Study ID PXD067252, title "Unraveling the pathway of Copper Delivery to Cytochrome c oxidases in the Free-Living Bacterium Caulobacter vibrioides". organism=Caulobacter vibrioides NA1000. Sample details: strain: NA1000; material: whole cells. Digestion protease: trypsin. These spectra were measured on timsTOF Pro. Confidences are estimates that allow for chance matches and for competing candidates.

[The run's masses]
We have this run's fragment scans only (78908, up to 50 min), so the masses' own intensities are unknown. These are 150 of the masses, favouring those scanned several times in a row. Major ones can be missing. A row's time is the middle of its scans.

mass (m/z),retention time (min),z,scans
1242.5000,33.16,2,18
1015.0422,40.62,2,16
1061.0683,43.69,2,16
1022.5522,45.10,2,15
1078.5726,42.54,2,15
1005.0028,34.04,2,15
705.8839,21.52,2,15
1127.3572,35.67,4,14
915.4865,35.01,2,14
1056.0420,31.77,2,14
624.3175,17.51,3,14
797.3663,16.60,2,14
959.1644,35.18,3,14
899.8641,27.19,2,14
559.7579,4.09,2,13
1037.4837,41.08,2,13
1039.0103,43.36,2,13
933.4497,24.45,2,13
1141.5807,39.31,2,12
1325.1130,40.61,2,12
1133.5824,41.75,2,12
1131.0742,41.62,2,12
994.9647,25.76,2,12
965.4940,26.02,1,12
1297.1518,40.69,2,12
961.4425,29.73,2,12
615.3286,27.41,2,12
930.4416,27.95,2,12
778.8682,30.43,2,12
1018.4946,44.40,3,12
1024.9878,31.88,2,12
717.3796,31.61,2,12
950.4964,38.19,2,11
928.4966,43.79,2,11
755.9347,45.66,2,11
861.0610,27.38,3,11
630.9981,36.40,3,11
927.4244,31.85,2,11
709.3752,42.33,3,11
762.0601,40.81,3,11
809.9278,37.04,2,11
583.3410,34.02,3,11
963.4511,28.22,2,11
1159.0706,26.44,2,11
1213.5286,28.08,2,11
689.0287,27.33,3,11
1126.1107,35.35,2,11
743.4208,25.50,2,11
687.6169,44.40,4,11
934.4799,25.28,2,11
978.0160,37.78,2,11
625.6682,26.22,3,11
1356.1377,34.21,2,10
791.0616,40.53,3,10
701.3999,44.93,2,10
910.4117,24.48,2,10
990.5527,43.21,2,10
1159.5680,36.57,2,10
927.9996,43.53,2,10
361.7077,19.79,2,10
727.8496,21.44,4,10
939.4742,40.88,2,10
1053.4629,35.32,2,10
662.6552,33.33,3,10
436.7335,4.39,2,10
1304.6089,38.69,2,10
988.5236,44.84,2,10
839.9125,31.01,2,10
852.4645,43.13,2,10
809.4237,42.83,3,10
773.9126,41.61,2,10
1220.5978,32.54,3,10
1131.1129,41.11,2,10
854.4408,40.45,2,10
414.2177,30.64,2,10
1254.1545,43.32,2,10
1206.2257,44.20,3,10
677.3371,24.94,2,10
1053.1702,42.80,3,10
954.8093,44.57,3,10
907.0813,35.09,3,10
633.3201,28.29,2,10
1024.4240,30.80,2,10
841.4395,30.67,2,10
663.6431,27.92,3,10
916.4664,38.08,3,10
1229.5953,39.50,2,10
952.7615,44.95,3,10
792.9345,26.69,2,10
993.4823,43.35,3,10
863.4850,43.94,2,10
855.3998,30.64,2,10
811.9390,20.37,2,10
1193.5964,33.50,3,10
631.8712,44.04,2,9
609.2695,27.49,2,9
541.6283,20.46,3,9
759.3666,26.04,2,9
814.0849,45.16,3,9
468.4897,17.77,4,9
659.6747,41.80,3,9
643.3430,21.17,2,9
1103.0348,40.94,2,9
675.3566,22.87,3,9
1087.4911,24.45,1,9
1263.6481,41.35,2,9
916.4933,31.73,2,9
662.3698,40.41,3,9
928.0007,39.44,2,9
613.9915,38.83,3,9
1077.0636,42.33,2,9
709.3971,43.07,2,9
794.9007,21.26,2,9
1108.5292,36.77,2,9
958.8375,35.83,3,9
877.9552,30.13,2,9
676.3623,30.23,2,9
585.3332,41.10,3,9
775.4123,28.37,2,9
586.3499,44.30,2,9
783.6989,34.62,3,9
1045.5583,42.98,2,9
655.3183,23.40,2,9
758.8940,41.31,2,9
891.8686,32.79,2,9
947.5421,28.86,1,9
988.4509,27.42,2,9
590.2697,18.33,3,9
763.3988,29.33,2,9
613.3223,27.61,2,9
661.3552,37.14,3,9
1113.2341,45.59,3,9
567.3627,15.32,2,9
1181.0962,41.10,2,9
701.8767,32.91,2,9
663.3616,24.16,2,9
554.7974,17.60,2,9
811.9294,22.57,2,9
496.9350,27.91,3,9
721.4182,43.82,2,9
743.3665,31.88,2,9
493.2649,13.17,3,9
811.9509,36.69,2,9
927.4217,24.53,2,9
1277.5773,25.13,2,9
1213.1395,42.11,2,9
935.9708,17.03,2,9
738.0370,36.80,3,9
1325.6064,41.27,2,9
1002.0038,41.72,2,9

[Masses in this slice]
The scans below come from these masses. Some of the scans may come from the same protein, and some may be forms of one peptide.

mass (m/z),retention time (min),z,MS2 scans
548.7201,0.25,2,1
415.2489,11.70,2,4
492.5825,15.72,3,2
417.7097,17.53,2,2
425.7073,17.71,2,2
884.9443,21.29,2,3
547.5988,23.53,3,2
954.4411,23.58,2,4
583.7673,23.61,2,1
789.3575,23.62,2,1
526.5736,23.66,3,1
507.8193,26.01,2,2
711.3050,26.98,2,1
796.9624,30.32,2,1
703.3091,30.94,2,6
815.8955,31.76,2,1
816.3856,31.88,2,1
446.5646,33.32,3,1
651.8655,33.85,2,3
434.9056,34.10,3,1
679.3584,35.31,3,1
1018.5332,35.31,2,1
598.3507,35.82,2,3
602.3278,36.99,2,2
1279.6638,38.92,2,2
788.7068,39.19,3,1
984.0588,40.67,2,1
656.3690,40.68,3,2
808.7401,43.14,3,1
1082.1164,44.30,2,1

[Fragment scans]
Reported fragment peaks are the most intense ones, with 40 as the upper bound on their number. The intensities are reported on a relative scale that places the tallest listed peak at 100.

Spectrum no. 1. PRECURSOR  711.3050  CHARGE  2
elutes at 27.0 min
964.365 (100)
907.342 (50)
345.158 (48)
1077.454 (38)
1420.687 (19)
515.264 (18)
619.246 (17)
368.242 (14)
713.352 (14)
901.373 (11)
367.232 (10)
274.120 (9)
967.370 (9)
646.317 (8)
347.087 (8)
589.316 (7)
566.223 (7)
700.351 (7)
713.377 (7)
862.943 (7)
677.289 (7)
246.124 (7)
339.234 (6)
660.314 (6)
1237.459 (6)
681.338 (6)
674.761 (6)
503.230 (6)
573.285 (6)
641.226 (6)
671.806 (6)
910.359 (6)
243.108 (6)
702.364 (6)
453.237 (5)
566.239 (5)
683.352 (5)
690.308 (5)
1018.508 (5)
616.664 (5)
Proposed sequence: AIC[+57.0215]IGPEDDM[+15.9949]ER
Confidence: very likely, 90%
Protein: PTS system, IIA component (CCNA_00240, A0A0H3C6B5)
Ion assignments: 566.22 (y4), 907.34 (y7), 964.37 (y8), 1077.45 (y9), 619.25 (y10²⁺), 345.16 (b3), 515.26 (b5), 246.12 (IC[+57.0215]-CO internal), 274.12 (IC[+57.0215] internal)

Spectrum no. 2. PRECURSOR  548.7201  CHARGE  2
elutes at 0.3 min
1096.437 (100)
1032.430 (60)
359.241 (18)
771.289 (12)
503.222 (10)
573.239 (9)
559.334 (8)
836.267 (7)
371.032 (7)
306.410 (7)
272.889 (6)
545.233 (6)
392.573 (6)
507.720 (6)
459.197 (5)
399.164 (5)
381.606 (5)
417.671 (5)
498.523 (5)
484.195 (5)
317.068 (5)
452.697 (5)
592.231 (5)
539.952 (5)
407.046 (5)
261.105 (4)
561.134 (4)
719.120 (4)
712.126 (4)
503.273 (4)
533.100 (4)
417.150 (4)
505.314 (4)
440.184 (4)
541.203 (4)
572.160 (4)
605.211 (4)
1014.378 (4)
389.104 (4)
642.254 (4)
Proposed sequence: ERGDDM[+15.9949]DSR
Confidence: toss-up, 60%
Protein: ATP phosphoribosyltransferase (hisG, B8H5P6), if the peptide is right
Ion assignments: 484.20 (y8²⁺), 440.18 (b4-H2O), 771.29 (b7-CH4SO), 1096.44 (precursor)

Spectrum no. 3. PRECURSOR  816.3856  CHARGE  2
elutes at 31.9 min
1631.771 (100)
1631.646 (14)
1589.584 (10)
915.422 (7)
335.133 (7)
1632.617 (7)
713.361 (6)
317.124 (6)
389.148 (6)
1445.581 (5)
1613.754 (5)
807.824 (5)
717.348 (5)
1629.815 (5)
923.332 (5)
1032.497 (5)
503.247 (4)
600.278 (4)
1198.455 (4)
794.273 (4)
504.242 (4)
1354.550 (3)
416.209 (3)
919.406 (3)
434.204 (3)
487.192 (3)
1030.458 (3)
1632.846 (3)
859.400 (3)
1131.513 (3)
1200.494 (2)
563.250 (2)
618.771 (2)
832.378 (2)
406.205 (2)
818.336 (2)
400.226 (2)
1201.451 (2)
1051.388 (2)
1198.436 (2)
Proposed sequence: HAYDLLSN[+0.9840]GADAVER
Confidence: very likely, 90%
Protein: Glutathione-regulated potassium-efflux system protein kefB (kefB, A0A0H3C409)
Ion assignments: 717.35 (y7), 832.38 (y8), 919.41 (y9), 1032.50 (y10), 487.19 (b4), 600.28 (b5), 713.36 (b6), 915.42 (b8), 1631.77 (precursor)

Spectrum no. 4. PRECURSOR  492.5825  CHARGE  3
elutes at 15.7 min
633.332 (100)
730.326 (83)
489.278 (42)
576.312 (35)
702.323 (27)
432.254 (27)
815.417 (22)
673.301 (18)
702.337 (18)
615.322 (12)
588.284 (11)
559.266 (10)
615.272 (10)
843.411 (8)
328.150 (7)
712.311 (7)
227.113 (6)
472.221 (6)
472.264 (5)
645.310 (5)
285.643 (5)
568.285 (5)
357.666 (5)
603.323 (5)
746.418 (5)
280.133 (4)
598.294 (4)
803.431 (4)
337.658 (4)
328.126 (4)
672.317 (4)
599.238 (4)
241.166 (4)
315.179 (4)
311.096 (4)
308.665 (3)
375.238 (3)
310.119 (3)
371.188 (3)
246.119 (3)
Proposed sequence: none found

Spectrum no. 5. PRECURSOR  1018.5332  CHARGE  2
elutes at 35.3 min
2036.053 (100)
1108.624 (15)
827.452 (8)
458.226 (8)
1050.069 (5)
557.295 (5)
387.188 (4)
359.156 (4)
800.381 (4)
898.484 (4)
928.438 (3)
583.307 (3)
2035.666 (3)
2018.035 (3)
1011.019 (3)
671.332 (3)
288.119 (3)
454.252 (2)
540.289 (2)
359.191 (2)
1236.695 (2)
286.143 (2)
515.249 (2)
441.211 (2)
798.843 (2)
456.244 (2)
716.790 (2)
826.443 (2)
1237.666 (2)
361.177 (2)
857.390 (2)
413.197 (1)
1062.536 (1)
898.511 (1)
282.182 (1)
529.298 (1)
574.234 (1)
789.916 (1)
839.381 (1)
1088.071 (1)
Proposed sequence: TADVAVGGEGAPLAPIYHAAR
Confidence: near certain, 99%
Protein: Anhydro-N-acetylmuramic acid kinase (anmK, Q9A757)
Ion assignments: 454.25 (y4), 827.45 (y7), 898.48 (y8), 1108.62 (y10), 1236.70 (y12), 789.92 (y16²⁺), 288.12 (b3), 387.19 (b4), 458.23 (b5), 557.30 (b6), 671.33 (b8), 800.38 (b9), 857.39 (b10), 928.44 (b11), 839.38 (b10-H2O), 359.19 (a4), 529.30 (a6), 2036.05 (precursor), 282.18 (APL internal)

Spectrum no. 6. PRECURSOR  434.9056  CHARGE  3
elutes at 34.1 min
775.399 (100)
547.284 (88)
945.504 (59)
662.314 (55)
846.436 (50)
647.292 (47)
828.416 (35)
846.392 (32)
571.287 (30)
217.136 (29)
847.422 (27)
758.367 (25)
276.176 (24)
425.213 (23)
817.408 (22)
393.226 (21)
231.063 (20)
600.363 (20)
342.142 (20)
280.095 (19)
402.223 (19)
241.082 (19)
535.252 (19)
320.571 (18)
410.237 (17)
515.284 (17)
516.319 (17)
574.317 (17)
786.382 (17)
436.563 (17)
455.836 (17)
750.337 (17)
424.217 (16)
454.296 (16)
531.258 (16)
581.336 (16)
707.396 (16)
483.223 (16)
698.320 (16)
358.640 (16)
Proposed sequence: MLIVALDDREK
Confidence: near certain, 99%
Protein: Glutathione-regulated potassium-efflux system protein kefB (kefB, A0A0H3C409)
Ion assignments: 547.28 (y4), 662.31 (y5), 775.40 (y6), 846.44 (y7), 945.50 (y8), 758.37 (y6-NH3), 217.14 (a2), 231.06 (DD internal)

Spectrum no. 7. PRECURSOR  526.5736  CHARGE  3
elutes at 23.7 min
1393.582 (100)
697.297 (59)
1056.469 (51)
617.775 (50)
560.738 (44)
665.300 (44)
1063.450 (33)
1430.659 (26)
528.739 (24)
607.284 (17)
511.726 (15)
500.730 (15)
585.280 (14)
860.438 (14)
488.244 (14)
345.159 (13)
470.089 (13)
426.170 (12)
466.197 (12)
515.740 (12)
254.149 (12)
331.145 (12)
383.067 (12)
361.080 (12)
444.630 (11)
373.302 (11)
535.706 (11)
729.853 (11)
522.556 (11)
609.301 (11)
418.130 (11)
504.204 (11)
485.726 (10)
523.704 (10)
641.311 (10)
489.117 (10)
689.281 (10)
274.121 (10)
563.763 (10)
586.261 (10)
Relative to scan 1, the neutral mass is about 156.10 Da heavier. Shared peaks include that scan's b3. Moved by the same mass, divided by the ion's charge: scan 1's y7 to 1063.45 (y8 here), y10²⁺ to 697.30 (y11²⁺ here).
Proposed sequence: AIC[+57.0215]IGPEDDM[+15.9949]ERR
Confidence: very likely, 90%
Protein: PTS system, IIA component (CCNA_00240, A0A0H3C6B5)
Ion assignments: 1063.45 (y8), 560.74 (y9²⁺), 1393.58 (y11), 697.30 (y11²⁺), 345.16 (b3), 1056.47 (y9-CH4SO), 528.74 (y9-CH4SO²⁺), 665.30 (y11-CH4SO²⁺), 331.15 (C[+57.0215]IG internal)

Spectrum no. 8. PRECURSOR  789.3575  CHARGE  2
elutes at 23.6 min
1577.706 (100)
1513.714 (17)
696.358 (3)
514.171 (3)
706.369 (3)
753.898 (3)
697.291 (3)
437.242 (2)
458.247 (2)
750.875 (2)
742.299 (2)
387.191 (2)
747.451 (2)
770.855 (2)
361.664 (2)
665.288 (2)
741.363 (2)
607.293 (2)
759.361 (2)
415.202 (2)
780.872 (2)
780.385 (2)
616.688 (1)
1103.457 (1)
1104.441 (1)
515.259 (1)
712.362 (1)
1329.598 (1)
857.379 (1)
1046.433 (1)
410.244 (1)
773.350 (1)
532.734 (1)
Proposed sequence: AIC[+57.0215]IGPEDDM[+15.9949]ERR
Confidence: very likely, 90%
Protein: PTS system, IIA component (CCNA_00240, A0A0H3C6B5)
Ion assignments: 607.29 (y4), 697.29 (y11²⁺), 458.25 (b4), 515.26 (b5), 741.36 (b7), 773.35 (y6-CH4SO), 1046.43 (y8-NH3), 1103.46 (y9-NH3), 665.29 (y11-CH4SO²⁺)

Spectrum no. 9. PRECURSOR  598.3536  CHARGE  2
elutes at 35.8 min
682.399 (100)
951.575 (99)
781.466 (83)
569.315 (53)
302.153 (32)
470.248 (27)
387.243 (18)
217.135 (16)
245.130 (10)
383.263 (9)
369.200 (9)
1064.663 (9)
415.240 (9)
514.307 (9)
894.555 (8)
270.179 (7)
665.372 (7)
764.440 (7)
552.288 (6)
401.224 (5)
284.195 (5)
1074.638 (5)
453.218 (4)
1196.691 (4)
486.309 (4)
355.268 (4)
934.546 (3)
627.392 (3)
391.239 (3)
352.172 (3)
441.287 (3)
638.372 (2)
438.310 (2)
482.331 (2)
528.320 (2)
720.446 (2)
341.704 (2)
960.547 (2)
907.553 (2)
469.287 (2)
Proposed sequence: MIGLVIVTHGR
Confidence: near certain, 99%
Protein: PTS system, IIA component (CCNA_00240, A0A0H3C6B5)
Ion assignments: 369.20 (y3), 470.25 (y4), 569.32 (y5), 682.40 (y6), 341.70 (y6²⁺), 781.47 (y7), 391.24 (y7²⁺), 894.56 (y8), 951.58 (y9), 1064.66 (y10), 245.13 (b2), 302.15 (b3), 415.24 (b4), 514.31 (b5), 627.39 (b6), 352.17 (y3-NH3), 453.22 (y4-NH3), 552.29 (y5-NH3), 665.37 (y6-NH3), 764.44 (y7-NH3), 934.55 (y9-NH3), 217.14 (a2), 387.24 (a4), 486.31 (a5), 383.26 (IGLV internal)

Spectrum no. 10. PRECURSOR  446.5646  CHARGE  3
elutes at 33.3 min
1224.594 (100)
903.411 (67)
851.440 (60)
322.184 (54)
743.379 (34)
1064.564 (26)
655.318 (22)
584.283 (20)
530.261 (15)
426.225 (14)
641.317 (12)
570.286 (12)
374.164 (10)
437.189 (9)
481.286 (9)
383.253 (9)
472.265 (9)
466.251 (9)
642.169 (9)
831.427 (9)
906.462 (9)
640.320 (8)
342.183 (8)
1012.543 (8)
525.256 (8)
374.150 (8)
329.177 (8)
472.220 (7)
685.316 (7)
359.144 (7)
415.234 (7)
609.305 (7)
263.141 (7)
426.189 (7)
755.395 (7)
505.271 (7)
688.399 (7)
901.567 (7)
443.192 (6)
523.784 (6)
Proposed sequence: LC[+57.0215]GRPVAFDFR
Confidence: near certain, 99%
Protein: Anhydro-N-acetylmuramic acid kinase (anmK, Q9A757)
Ion assignments: 322.18 (y2), 584.28 (y4), 655.32 (y5), 851.44 (y7), 426.23 (y7²⁺), 1064.56 (y9), 1224.59 (y10), 342.18 (b6²⁺), 523.78 (y9-H2O²⁺), 415.23 (PVAF internal), 530.26 (PVAFD internal)

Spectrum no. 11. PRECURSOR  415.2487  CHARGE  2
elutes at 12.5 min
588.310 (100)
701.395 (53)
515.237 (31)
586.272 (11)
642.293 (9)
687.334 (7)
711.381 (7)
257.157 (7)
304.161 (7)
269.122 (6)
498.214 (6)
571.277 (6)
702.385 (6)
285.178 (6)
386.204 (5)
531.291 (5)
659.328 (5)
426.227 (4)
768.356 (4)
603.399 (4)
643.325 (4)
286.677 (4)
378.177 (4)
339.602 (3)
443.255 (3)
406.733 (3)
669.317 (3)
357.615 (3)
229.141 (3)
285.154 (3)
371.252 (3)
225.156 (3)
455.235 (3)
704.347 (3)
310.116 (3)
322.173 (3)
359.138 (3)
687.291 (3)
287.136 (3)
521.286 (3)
Proposed sequence: KIGGAVER
Confidence: near certain, 99%
Protein: Ribonuclease P protein component (rnpA, B8H1E9)
Ion assignments: 304.16 (y2), 531.29 (y5), 588.31 (y6), 701.40 (y7), 287.14 (y2-NH3), 386.20 (y3-NH3), 571.28 (y6-NH3), 225.16 (b2-NH3), 406.73 (precursor-NH3²⁺), 285.15 (GGAV internal)

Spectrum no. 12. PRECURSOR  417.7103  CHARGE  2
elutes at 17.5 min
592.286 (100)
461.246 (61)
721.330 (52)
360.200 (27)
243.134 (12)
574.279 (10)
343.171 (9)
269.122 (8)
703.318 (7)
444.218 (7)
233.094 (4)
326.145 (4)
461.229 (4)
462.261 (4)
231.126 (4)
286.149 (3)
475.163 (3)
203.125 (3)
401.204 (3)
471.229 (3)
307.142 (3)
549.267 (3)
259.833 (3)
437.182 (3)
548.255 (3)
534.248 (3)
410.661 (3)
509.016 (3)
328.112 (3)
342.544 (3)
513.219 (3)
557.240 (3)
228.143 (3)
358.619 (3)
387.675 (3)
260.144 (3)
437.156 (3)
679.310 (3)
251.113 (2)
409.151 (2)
Proposed sequence: LEMTGGAR
Confidence: near certain, 99%
Protein: ATP phosphoribosyltransferase (hisG, B8H5P6)
Ion assignments: 360.20 (y4), 461.25 (y5), 231.13 (y5²⁺), 592.29 (y6), 721.33 (y7), 243.13 (b2), 286.15 (y3-NH3), 343.17 (y4-NH3), 444.22 (y5-NH3), 574.28 (y6-H2O), 703.32 (y7-H2O), 233.09 (MT internal)

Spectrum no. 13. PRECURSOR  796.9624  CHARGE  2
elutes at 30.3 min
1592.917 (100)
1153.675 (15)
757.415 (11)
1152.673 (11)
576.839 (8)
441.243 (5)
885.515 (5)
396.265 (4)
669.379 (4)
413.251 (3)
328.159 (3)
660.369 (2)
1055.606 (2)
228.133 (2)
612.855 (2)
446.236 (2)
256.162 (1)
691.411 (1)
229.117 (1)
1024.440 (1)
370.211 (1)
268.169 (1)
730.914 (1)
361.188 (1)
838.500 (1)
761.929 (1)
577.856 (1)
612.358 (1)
Proposed sequence: AAIGGAPGLKPITAEAR
Confidence: near certain, 99%
Protein: Uncharacterized RNA methyltransferase CC_1326 (CC_1326, Q9A8M7)
Ion assignments: 446.24 (y4), 660.37 (y6), 757.42 (y7), 885.52 (y8), 1055.61 (y10), 1152.67 (y11), 576.84 (y11²⁺), 612.36 (y12²⁺), 669.38 (y14²⁺), 256.16 (b3), 370.21 (b5), 441.24 (b6), 413.25 (a6), 1592.92 (precursor), 228.13 (IGG internal), 1153.68 (y11 iso1)

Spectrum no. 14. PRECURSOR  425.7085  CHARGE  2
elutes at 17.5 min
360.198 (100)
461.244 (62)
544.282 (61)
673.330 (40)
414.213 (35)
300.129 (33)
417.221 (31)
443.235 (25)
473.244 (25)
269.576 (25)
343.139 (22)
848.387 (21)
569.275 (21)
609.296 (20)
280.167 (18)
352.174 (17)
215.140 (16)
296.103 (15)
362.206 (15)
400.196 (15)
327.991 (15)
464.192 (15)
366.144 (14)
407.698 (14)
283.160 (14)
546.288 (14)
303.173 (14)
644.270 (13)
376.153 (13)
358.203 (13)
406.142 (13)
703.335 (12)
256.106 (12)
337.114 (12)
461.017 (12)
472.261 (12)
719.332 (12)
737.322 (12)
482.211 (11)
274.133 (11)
Against scan 12, this peptide measures about 16.00 Da heavier. Recurring here: that scan's y4 and y5. Moved by the same mass: scan 12's y7 to 737.32.
Proposed sequence: LEM[+15.9949]TGGAR
Confidence: near certain, 99%
Protein: ATP phosphoribosyltransferase (hisG, B8H5P6)
Ion assignments: 303.17 (y3), 360.20 (y4), 461.24 (y5), 737.32 (y7), 443.24 (y5-H2O), 544.28 (y6-CH4SO), 673.33 (y7-CH4SO), 215.14 (a2)

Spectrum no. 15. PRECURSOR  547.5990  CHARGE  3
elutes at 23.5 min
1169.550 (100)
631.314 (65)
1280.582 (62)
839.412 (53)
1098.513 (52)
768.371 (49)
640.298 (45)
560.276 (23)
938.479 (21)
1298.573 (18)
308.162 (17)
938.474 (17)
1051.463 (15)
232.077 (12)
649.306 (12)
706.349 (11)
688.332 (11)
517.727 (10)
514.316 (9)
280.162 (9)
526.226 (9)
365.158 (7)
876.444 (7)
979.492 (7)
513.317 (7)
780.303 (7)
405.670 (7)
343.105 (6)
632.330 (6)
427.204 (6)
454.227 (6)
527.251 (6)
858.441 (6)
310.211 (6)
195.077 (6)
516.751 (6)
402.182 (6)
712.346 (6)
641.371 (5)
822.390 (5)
Proposed sequence: ETLQAC[+57.0215]VAHAQEAGR
Confidence: near certain, 99%
Protein: PTS system, IIA component (CCNA_00240, A0A0H3C6B5)
Ion assignments: 560.28 (y5), 631.31 (y6), 768.37 (y7), 839.41 (y8), 938.48 (y9), 1098.51 (y10), 1169.55 (y11), 649.31 (y12²⁺), 822.39 (y8-NH3), 1280.58 (y12-NH3), 640.30 (y12-H2O²⁺), 454.23 (b4-H2O), 402.18 (AC[+57.0215]VA internal)

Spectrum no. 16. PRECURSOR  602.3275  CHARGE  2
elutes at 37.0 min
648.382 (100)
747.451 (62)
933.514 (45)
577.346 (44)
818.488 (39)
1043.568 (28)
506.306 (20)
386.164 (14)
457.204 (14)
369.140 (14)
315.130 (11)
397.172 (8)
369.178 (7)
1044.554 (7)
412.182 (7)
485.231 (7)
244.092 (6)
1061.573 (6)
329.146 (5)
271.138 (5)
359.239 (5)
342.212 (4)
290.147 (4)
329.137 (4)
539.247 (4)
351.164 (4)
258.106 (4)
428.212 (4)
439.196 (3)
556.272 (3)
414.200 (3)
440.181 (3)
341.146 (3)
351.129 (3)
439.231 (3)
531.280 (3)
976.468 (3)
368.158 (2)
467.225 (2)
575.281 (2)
Proposed sequence: AAQDAVAAFIAR
Confidence: near certain, 99%
Protein: ATP phosphoribosyltransferase (hisG, B8H5P6)
Ion assignments: 359.24 (y3), 506.31 (y4), 577.35 (y5), 648.38 (y6), 747.45 (y7), 818.49 (y8), 933.51 (y9), 1061.57 (y10), 271.14 (b3), 386.16 (b4), 457.20 (b5), 556.27 (b6), 342.21 (y3-NH3), 1043.57 (y10-H2O), 1044.55 (y10-NH3), 368.16 (b4-H2O), 369.14 (b4-NH3), 439.20 (b5-H2O), 440.18 (b5-NH3), 539.25 (b6-NH3), 244.09 (QD internal), 290.15 (AAF internal), 315.13 (AQD internal), 414.20 (QDAV internal)

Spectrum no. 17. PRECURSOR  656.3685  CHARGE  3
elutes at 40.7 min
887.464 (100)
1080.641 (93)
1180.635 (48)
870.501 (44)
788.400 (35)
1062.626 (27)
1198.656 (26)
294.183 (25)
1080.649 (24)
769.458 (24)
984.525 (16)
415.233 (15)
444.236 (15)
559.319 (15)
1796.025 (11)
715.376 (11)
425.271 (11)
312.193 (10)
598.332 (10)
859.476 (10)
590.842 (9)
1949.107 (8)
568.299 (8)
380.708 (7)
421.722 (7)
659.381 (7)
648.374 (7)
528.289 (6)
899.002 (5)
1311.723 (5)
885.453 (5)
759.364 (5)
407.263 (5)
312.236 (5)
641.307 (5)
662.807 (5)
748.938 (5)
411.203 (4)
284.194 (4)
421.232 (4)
Proposed sequence: TADGKPAFVPLTLPGEVVR
Confidence: very likely, 90%
Protein: Uncharacterized RNA methyltransferase CC_1326 (CC_1326, Q9A8M7)
Ion assignments: 559.32 (y5), 769.46 (y7), 870.50 (y8), 1080.64 (y10), 788.40 (b8), 887.46 (b9), 444.24 (b9²⁺), 984.53 (b10), 1198.66 (b12), 1311.72 (b13), 1062.63 (y10-H2O), 1180.64 (b12-H2O), 294.18 (PLT-H2O internal), 312.19 (PLT internal), 415.23 (PAFV internal)

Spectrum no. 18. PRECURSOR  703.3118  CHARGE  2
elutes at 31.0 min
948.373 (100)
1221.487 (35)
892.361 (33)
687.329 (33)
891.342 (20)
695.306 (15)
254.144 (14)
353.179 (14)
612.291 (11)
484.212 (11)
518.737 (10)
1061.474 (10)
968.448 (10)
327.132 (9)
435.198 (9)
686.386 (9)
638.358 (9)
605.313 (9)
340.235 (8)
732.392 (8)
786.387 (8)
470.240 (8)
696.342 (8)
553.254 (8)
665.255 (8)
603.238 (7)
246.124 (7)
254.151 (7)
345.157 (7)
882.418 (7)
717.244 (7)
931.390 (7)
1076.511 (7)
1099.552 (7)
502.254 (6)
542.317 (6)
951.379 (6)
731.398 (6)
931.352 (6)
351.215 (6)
Compared with scan 1, this peptide measures about 15.99 Da lighter. The peaks in common include that scan's b3. Shifted by that mass: scan 1's y7 to 891.34, y8 to 948.37, y9 to 1061.47.
Proposed sequence: AIC[+57.0215]IGPEDDMER
Confidence: near certain, 99%
Protein: PTS system, IIA component (CCNA_00240, A0A0H3C6B5)
Ion assignments: 435.20 (y3), 665.26 (y5), 891.34 (y7), 948.37 (y8), 1061.47 (y9), 1221.49 (y10), 345.16 (b3), 931.35 (y8-NH3)

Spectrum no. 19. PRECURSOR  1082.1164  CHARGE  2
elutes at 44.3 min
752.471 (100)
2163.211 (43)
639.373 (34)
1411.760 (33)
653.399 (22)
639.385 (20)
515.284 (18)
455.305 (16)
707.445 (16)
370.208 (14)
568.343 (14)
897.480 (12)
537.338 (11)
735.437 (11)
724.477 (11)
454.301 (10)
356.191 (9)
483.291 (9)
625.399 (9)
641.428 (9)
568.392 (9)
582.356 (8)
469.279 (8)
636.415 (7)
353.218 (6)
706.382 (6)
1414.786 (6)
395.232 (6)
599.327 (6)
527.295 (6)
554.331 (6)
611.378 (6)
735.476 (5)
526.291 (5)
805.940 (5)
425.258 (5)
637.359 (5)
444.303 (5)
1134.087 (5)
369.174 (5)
Proposed sequence: LGQAVVALPPGSFLQAVPAAEK
Confidence: very likely, 90%
Protein: Uncharacterized RNA methyltransferase CC_1326 (CC_1326, Q9A8M7)
Ion assignments: 515.28 (y5), 1411.76 (y14), 706.38 (y14²⁺), 370.21 (b4), 469.28 (b5), 568.34 (b6), 639.39 (b7), 752.47 (b8), 735.44 (b8-NH3), 724.48 (a8), 2163.21 (precursor), 356.19 (GQAV internal)

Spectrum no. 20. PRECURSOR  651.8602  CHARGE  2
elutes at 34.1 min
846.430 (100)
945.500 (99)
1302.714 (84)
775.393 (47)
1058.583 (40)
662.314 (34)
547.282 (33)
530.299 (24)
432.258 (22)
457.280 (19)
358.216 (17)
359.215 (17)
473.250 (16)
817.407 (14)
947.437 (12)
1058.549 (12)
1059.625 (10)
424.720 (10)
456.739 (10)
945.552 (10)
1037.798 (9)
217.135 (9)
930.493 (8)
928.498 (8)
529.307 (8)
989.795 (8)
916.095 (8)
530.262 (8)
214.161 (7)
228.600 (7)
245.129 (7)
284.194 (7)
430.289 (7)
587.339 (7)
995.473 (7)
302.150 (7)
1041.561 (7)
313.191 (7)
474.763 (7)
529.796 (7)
Same neutral mass as scan 6, in a different charge state and at about the same time. Shared peaks include scan 6's y4, y5, y6, y7 and y8.
Proposed sequence: MLIVALDDREK
Confidence: near certain, 99%
Protein: Glutathione-regulated potassium-efflux system protein kefB (kefB, A0A0H3C409)
Ion assignments: 432.26 (y3), 547.28 (y4), 662.31 (y5), 775.39 (y6), 846.43 (y7), 945.50 (y8), 473.25 (y8²⁺), 1058.58 (y9), 529.80 (y9²⁺), 245.13 (b2), 358.22 (b3), 457.28 (b4), 530.26 (y4-NH3), 1041.56 (y9-NH3), 217.14 (a2), 1302.71 (precursor), 284.19 (IVA internal)

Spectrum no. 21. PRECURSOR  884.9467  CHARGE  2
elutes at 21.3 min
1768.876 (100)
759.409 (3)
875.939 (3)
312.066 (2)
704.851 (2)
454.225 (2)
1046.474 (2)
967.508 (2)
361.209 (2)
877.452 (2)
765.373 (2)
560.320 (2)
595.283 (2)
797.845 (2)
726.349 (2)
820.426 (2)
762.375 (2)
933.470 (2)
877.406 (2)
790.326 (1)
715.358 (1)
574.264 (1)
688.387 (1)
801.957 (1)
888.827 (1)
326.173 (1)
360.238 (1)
Against scan 15, the neutral mass is about 128.10 Da heavier. Shifted by that mass: scan 15's y5 to 688.39 (y6 here), y6 to 759.41 (y7 here), y8 to 967.51 (y9 here).
Proposed sequence: ETLQAC[+57.0215]VAHAQEAGRK
Confidence: very likely, 90%
Protein: PTS system, IIA component (CCNA_00240, A0A0H3C6B5)
Ion assignments: 360.24 (y3), 560.32 (y5), 688.39 (y6), 759.41 (y7), 967.51 (y9), 820.43 (y15²⁺), 704.85 (y13-NH3²⁺), 326.17 (b3-H2O), 454.23 (b4-H2O), 875.94 (precursor-H2O²⁺)

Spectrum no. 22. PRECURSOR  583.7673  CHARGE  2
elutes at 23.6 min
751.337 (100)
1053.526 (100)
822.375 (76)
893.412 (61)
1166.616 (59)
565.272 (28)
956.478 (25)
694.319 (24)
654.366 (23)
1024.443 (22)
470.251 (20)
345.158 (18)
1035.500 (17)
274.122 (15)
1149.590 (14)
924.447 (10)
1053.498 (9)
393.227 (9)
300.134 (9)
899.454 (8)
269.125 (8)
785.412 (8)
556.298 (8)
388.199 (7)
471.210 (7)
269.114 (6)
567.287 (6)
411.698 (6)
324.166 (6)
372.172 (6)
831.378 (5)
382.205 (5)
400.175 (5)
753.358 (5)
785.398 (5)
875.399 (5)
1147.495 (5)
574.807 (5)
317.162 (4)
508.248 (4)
Proposed sequence: AAMAAGEGDFAR
Confidence: near certain, 99%
Protein: Uncharacterized RNA methyltransferase CC_1326 (CC_1326, Q9A8M7)
Ion assignments: 393.23 (y3), 508.25 (y4), 565.27 (y5), 694.32 (y6), 751.34 (y7), 822.38 (y8), 411.70 (y8²⁺), 893.41 (y9), 1024.44 (y10), 274.12 (b3), 345.16 (b4), 875.40 (y9-H2O), 317.16 (a4)
Another precursor seems to contribute: LPGNMAIGHTR, charge 2, m/z 583.81; its peaks: 654.37 (y6), 785.41 (y7), 899.45 (y8), 956.48 (y9), 1053.53 (y10)

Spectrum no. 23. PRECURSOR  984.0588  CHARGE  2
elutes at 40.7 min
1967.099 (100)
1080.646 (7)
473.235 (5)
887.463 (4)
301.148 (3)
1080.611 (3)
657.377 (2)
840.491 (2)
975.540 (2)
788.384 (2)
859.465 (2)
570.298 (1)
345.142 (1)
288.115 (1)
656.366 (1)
Same neutral mass as scan 17, at another charge and at about the same time. The peaks in common include scan 17's b8, b9 and y10.
Proposed sequence: TADGKPAFVPLTLPGEVVR
Confidence: very likely, 90%
Protein: Uncharacterized RNA methyltransferase CC_1326 (CC_1326, Q9A8M7)
Ion assignments: 656.37 (y6), 1080.65 (y10), 840.49 (y16²⁺), 288.12 (b3), 345.14 (b4), 473.24 (b5), 570.30 (b6), 788.38 (b8), 887.46 (b9), 859.47 (a9), 975.54 (precursor-NH3²⁺), 1967.10 (precursor), 301.15 (DGK internal)

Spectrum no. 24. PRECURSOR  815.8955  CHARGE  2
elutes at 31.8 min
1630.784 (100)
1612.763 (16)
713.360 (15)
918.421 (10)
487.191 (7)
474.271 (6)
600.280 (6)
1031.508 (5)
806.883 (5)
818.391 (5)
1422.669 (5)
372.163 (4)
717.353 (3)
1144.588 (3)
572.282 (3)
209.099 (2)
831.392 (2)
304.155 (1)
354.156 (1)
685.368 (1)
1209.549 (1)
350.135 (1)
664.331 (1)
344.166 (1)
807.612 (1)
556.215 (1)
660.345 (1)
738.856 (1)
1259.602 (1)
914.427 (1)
Compared with scan 3, the neutral mass is about 0.98 Da lighter. Shared peaks include scan 3's b4, b5, b6 and y7. Shifted by that mass: that scan's b8 to 914.43, y8 to 831.39, y9 to 918.42, y10 to 1031.51.
Proposed sequence: HAYDLLSNGADAVER
Confidence: near certain, 99%
Protein: Glutathione-regulated potassium-efflux system protein kefB (kefB, A0A0H3C409)
Ion assignments: 304.16 (y2), 474.27 (y4), 717.35 (y7), 831.39 (y8), 918.42 (y9), 1031.51 (y10), 1144.59 (y11), 1259.60 (y12), 1422.67 (y13), 209.10 (b2), 372.16 (b3), 487.19 (b4), 600.28 (b5), 713.36 (b6), 914.43 (b8), 664.33 (b13²⁺), 738.86 (y14-NH3²⁺), 354.16 (b3-H2O), 344.17 (a3), 572.28 (a5), 806.88 (precursor-H2O²⁺), 350.14 (AYD internal)

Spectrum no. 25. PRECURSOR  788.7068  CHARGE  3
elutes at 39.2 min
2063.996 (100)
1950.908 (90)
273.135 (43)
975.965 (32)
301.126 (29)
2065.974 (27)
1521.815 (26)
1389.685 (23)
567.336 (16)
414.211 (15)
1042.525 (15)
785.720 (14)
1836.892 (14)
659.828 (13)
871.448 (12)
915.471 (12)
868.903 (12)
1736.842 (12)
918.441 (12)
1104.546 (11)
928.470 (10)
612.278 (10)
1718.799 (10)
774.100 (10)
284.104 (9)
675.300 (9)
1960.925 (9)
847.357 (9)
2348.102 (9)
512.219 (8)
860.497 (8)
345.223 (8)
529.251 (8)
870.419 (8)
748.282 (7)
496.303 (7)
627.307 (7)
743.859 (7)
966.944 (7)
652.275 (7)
Proposed sequence: NWLDVDTMADVDEVGHAHLAR
Confidence: near certain, 99%
Protein: ATP phosphoribosyltransferase (hisG, B8H5P6)
Ion assignments: 496.30 (y4), 567.34 (y5), 860.50 (y8), 1104.55 (y10), 659.83 (y12²⁺), 1389.69 (y13), 868.90 (y16²⁺), 918.44 (y17²⁺), 1950.91 (y18), 975.97 (y18²⁺), 2064.00 (y19), 301.13 (b2), 414.21 (b3), 1718.80 (y16-H2O), 966.94 (y18-H2O²⁺), 284.10 (b2-NH3), 512.22 (b4-NH3), 273.14 (a2)

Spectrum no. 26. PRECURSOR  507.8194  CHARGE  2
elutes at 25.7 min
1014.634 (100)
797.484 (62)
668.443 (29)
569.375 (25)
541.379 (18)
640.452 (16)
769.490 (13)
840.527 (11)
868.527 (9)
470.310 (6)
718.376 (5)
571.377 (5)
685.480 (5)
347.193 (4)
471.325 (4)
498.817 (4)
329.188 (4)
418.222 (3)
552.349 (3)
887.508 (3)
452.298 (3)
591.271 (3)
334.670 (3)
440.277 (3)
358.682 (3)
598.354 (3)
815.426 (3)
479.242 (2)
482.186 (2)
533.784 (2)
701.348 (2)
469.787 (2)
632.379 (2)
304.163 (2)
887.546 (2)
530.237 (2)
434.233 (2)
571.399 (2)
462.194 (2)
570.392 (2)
Proposed sequence: RLLSVVEAK
Confidence: near certain, 99%
Protein: ATP phosphoribosyltransferase (hisG, B8H5P6)
Ion assignments: 347.19 (y3), 470.31 (b4), 569.38 (b5), 668.44 (b6), 797.48 (b7), 868.53 (b8), 329.19 (y3-H2O), 840.53 (y8-H2O), 452.30 (b4-H2O), 552.35 (b5-NH3), 541.38 (a5), 640.45 (a6), 769.49 (a7), 498.82 (precursor-H2O²⁺), 1014.63 (precursor)

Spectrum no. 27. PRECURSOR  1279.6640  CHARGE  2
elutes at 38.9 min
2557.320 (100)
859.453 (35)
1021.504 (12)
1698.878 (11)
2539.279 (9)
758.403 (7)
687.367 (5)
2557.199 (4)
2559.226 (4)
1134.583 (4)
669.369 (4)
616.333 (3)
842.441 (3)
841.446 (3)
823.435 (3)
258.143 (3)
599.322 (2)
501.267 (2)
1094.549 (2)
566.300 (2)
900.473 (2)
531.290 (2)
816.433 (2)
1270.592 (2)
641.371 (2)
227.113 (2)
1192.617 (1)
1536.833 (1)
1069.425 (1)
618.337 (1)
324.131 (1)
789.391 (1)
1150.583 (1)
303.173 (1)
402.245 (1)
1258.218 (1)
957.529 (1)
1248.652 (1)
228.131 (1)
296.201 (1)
Proposed sequence: unidentified
Several fragments fit a peptide of similar m/z: SAVLTGSAATPPEGAILPETYEVQR, charge 2, m/z 1279.16; its peaks: 258.14 (b3), 402.25 (y3), 531.29 (y4), 616.33 (b7), 687.37 (b8), 758.40 (b9), 859.45 (b10), 1134.58 (y9), 1536.83 (b17), 1698.88 (y15)

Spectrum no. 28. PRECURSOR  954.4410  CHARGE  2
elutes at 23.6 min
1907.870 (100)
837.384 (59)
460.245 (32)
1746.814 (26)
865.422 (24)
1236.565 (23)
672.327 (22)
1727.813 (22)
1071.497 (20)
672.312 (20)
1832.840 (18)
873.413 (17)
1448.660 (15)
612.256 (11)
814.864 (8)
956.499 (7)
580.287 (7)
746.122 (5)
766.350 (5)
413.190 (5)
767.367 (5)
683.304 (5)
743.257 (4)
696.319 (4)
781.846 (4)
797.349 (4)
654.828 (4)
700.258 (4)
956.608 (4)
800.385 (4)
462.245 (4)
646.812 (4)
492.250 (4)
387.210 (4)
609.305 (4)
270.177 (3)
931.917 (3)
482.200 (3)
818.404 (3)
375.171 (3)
Proposed sequence: SNGALHDAAPSSQPDPTVSG
Confidence: very likely, 90%
Protein: Ribonuclease P protein component (rnpA, B8H1E9)
Ion assignments: 460.25 (y5), 672.33 (y7), 800.39 (y8), 1071.50 (y11), 580.29 (b6), 766.35 (b8), 837.38 (b9), 1236.57 (b13), 1448.66 (b15), 873.41 (b18²⁺), 1832.84 (b19), 814.86 (b17-H2O²⁺), 1727.81 (b18-H2O)

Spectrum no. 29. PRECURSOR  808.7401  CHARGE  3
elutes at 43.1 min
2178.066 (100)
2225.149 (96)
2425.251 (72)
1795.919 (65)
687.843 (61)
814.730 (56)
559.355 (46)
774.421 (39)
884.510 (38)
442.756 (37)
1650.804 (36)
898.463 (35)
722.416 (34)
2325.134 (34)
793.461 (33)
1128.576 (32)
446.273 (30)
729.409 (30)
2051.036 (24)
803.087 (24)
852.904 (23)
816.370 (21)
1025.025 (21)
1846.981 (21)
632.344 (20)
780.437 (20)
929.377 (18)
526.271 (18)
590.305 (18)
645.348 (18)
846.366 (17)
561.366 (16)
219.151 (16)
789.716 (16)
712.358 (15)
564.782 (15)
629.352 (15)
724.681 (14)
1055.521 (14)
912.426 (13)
Proposed sequence: VFEELRPMWGQEEAYILASR
Confidence: near certain, 99%
Protein: Glutathione-regulated potassium-efflux system protein kefB (kefB, A0A0H3C409)
Ion assignments: 446.27 (y4), 559.36 (y5), 722.42 (y6), 793.46 (y7), 526.27 (y9²⁺), 590.31 (y10²⁺), 1650.80 (y14), 1025.03 (y17²⁺), 2178.07 (y18), 2325.13 (y19), 774.42 (b6), 816.37 (b13²⁺), 219.15 (a2)

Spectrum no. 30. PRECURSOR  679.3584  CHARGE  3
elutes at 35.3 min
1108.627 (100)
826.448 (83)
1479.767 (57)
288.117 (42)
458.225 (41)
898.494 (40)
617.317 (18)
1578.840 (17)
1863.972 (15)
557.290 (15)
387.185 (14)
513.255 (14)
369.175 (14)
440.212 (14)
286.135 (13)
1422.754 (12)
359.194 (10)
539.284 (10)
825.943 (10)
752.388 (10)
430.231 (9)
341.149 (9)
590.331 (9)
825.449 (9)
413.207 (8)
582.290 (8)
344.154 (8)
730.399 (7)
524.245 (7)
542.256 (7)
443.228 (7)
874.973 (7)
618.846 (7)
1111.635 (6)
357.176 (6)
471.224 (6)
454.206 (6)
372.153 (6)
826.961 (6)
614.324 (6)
Same neutral mass as scan 5, in a different charge state and at about the same time. Shared peaks include that scan's b3, b4, b5, b6, y8 and y10.
Proposed sequence: TADVAVGGEGAPLAPIYHAAR
Confidence: near certain, 99%
Protein: Anhydro-N-acetylmuramic acid kinase (anmK, Q9A757)
Ion assignments: 617.32 (y5), 730.40 (y6), 898.49 (y8), 1108.63 (y10), 590.33 (y11²⁺), 618.85 (y12²⁺), 1422.75 (y14), 1479.77 (y15), 1578.84 (y16), 825.45 (y17²⁺), 874.97 (y18²⁺), 1863.97 (y19), 288.12 (b3), 387.19 (b4), 458.23 (b5), 557.29 (b6), 614.32 (b7), 369.18 (b4-H2O), 440.21 (b5-H2O), 539.28 (b6-H2O), 359.19 (a4), 430.23 (a5), 357.18 (ADVA internal), 825.94 (y17²⁺ iso1)

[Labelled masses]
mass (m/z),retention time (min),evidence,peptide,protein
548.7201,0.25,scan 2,ERGDDM[+15.9949]DSR (uncertain),"hisG, if the peptide is right"
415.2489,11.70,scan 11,KIGGAVER,rnpA
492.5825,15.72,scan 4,unassigned,-
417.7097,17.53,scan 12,LEMTGGAR,hisG
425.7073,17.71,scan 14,LEM[+15.9949]TGGAR,hisG
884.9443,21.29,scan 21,ETLQAC[+57.0215]VAHAQEAGRK,"PTS system, IIA component (A0A0H3C6B5)"
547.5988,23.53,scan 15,ETLQAC[+57.0215]VAHAQEAGR,"PTS system, IIA component (A0A0H3C6B5)"
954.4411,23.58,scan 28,SNGALHDAAPSSQPDPTVSG,rnpA
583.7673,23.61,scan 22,AAMAAGEGDFAR,CC_1326
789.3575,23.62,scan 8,AIC[+57.0215]IGPEDDM[+15.9949]ERR,"PTS system, IIA component (A0A0H3C6B5)"
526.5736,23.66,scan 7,AIC[+57.0215]IGPEDDM[+15.9949]ERR,"PTS system, IIA component (A0A0H3C6B5)"
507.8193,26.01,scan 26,RLLSVVEAK,hisG
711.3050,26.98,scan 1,AIC[+57.0215]IGPEDDM[+15.9949]ER,"PTS system, IIA component (A0A0H3C6B5)"
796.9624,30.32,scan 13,AAIGGAPGLKPITAEAR,CC_1326
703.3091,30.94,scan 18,AIC[+57.0215]IGPEDDMER,"PTS system, IIA component (A0A0H3C6B5)"
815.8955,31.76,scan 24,HAYDLLSNGADAVER,kefB
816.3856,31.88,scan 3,HAYDLLSN[+0.9840]GADAVER,kefB
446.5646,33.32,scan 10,LC[+57.0215]GRPVAFDFR,anmK
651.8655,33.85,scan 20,MLIVALDDREK,kefB
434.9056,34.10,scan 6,MLIVALDDREK,kefB
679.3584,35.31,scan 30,TADVAVGGEGAPLAPIYHAAR,anmK
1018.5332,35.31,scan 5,TADVAVGGEGAPLAPIYHAAR,anmK
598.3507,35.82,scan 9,MIGLVIVTHGR,"PTS system, IIA component (A0A0H3C6B5)"
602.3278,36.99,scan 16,AAQDAVAAFIAR,hisG
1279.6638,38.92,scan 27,unassigned,-
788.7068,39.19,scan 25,NWLDVDTMADVDEVGHAHLAR,hisG
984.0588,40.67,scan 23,TADGKPAFVPLTLPGEVVR,CC_1326
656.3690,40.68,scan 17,TADGKPAFVPLTLPGEVVR,CC_1326
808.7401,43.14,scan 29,VFEELRPMWGQEEAYILASR,kefB
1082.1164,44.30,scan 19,LGQAVVALPPGSFLQAVPAAEK,CC_1326

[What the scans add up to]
- Scans 1, 7, 8, 9, 15, 18 and 21: 5 peptides of PTS system, IIA component (CCNA_00240, A0A0H3C6B5). These scans cover residues 1-11, 32-44 and 107-122 of its 135 residues.
- Scans 3, 6, 20, 24 and 29: 3 peptides of Glutathione-regulated potassium-efflux system protein kefB (kefB, A0A0H3C409). These scans cover residues 481-491, 517-531 and 569-588 of its 633 residues.
- Scans 5, 10 and 30: 2 peptides of Anhydro-N-acetylmuramic acid kinase (anmK, Q9A757). These scans cover residues 130-161 of its 371 residues.
- Scans 11 and 28: 2 peptides of Ribonuclease P protein component (rnpA, B8H1E9). These scans cover residues 56-63 and 130-149 of its 149 residues.
- Scans 12, 14, 16, 25 and 26: 4 peptides of ATP phosphoribosyltransferase (hisG, B8H5P6). These scans cover residues 30-37, 109-129, 225-233 and 251-262 of its 320 residues. Scan 2 may belong here too.
- Scans 13, 17, 19, 22 and 23: 4 peptides of Uncharacterized RNA methyltransferase CC_1326 (CC_1326, Q9A8M7). These scans cover residues 19-37, 209-220, 238-259 and 310-326 of its 415 residues.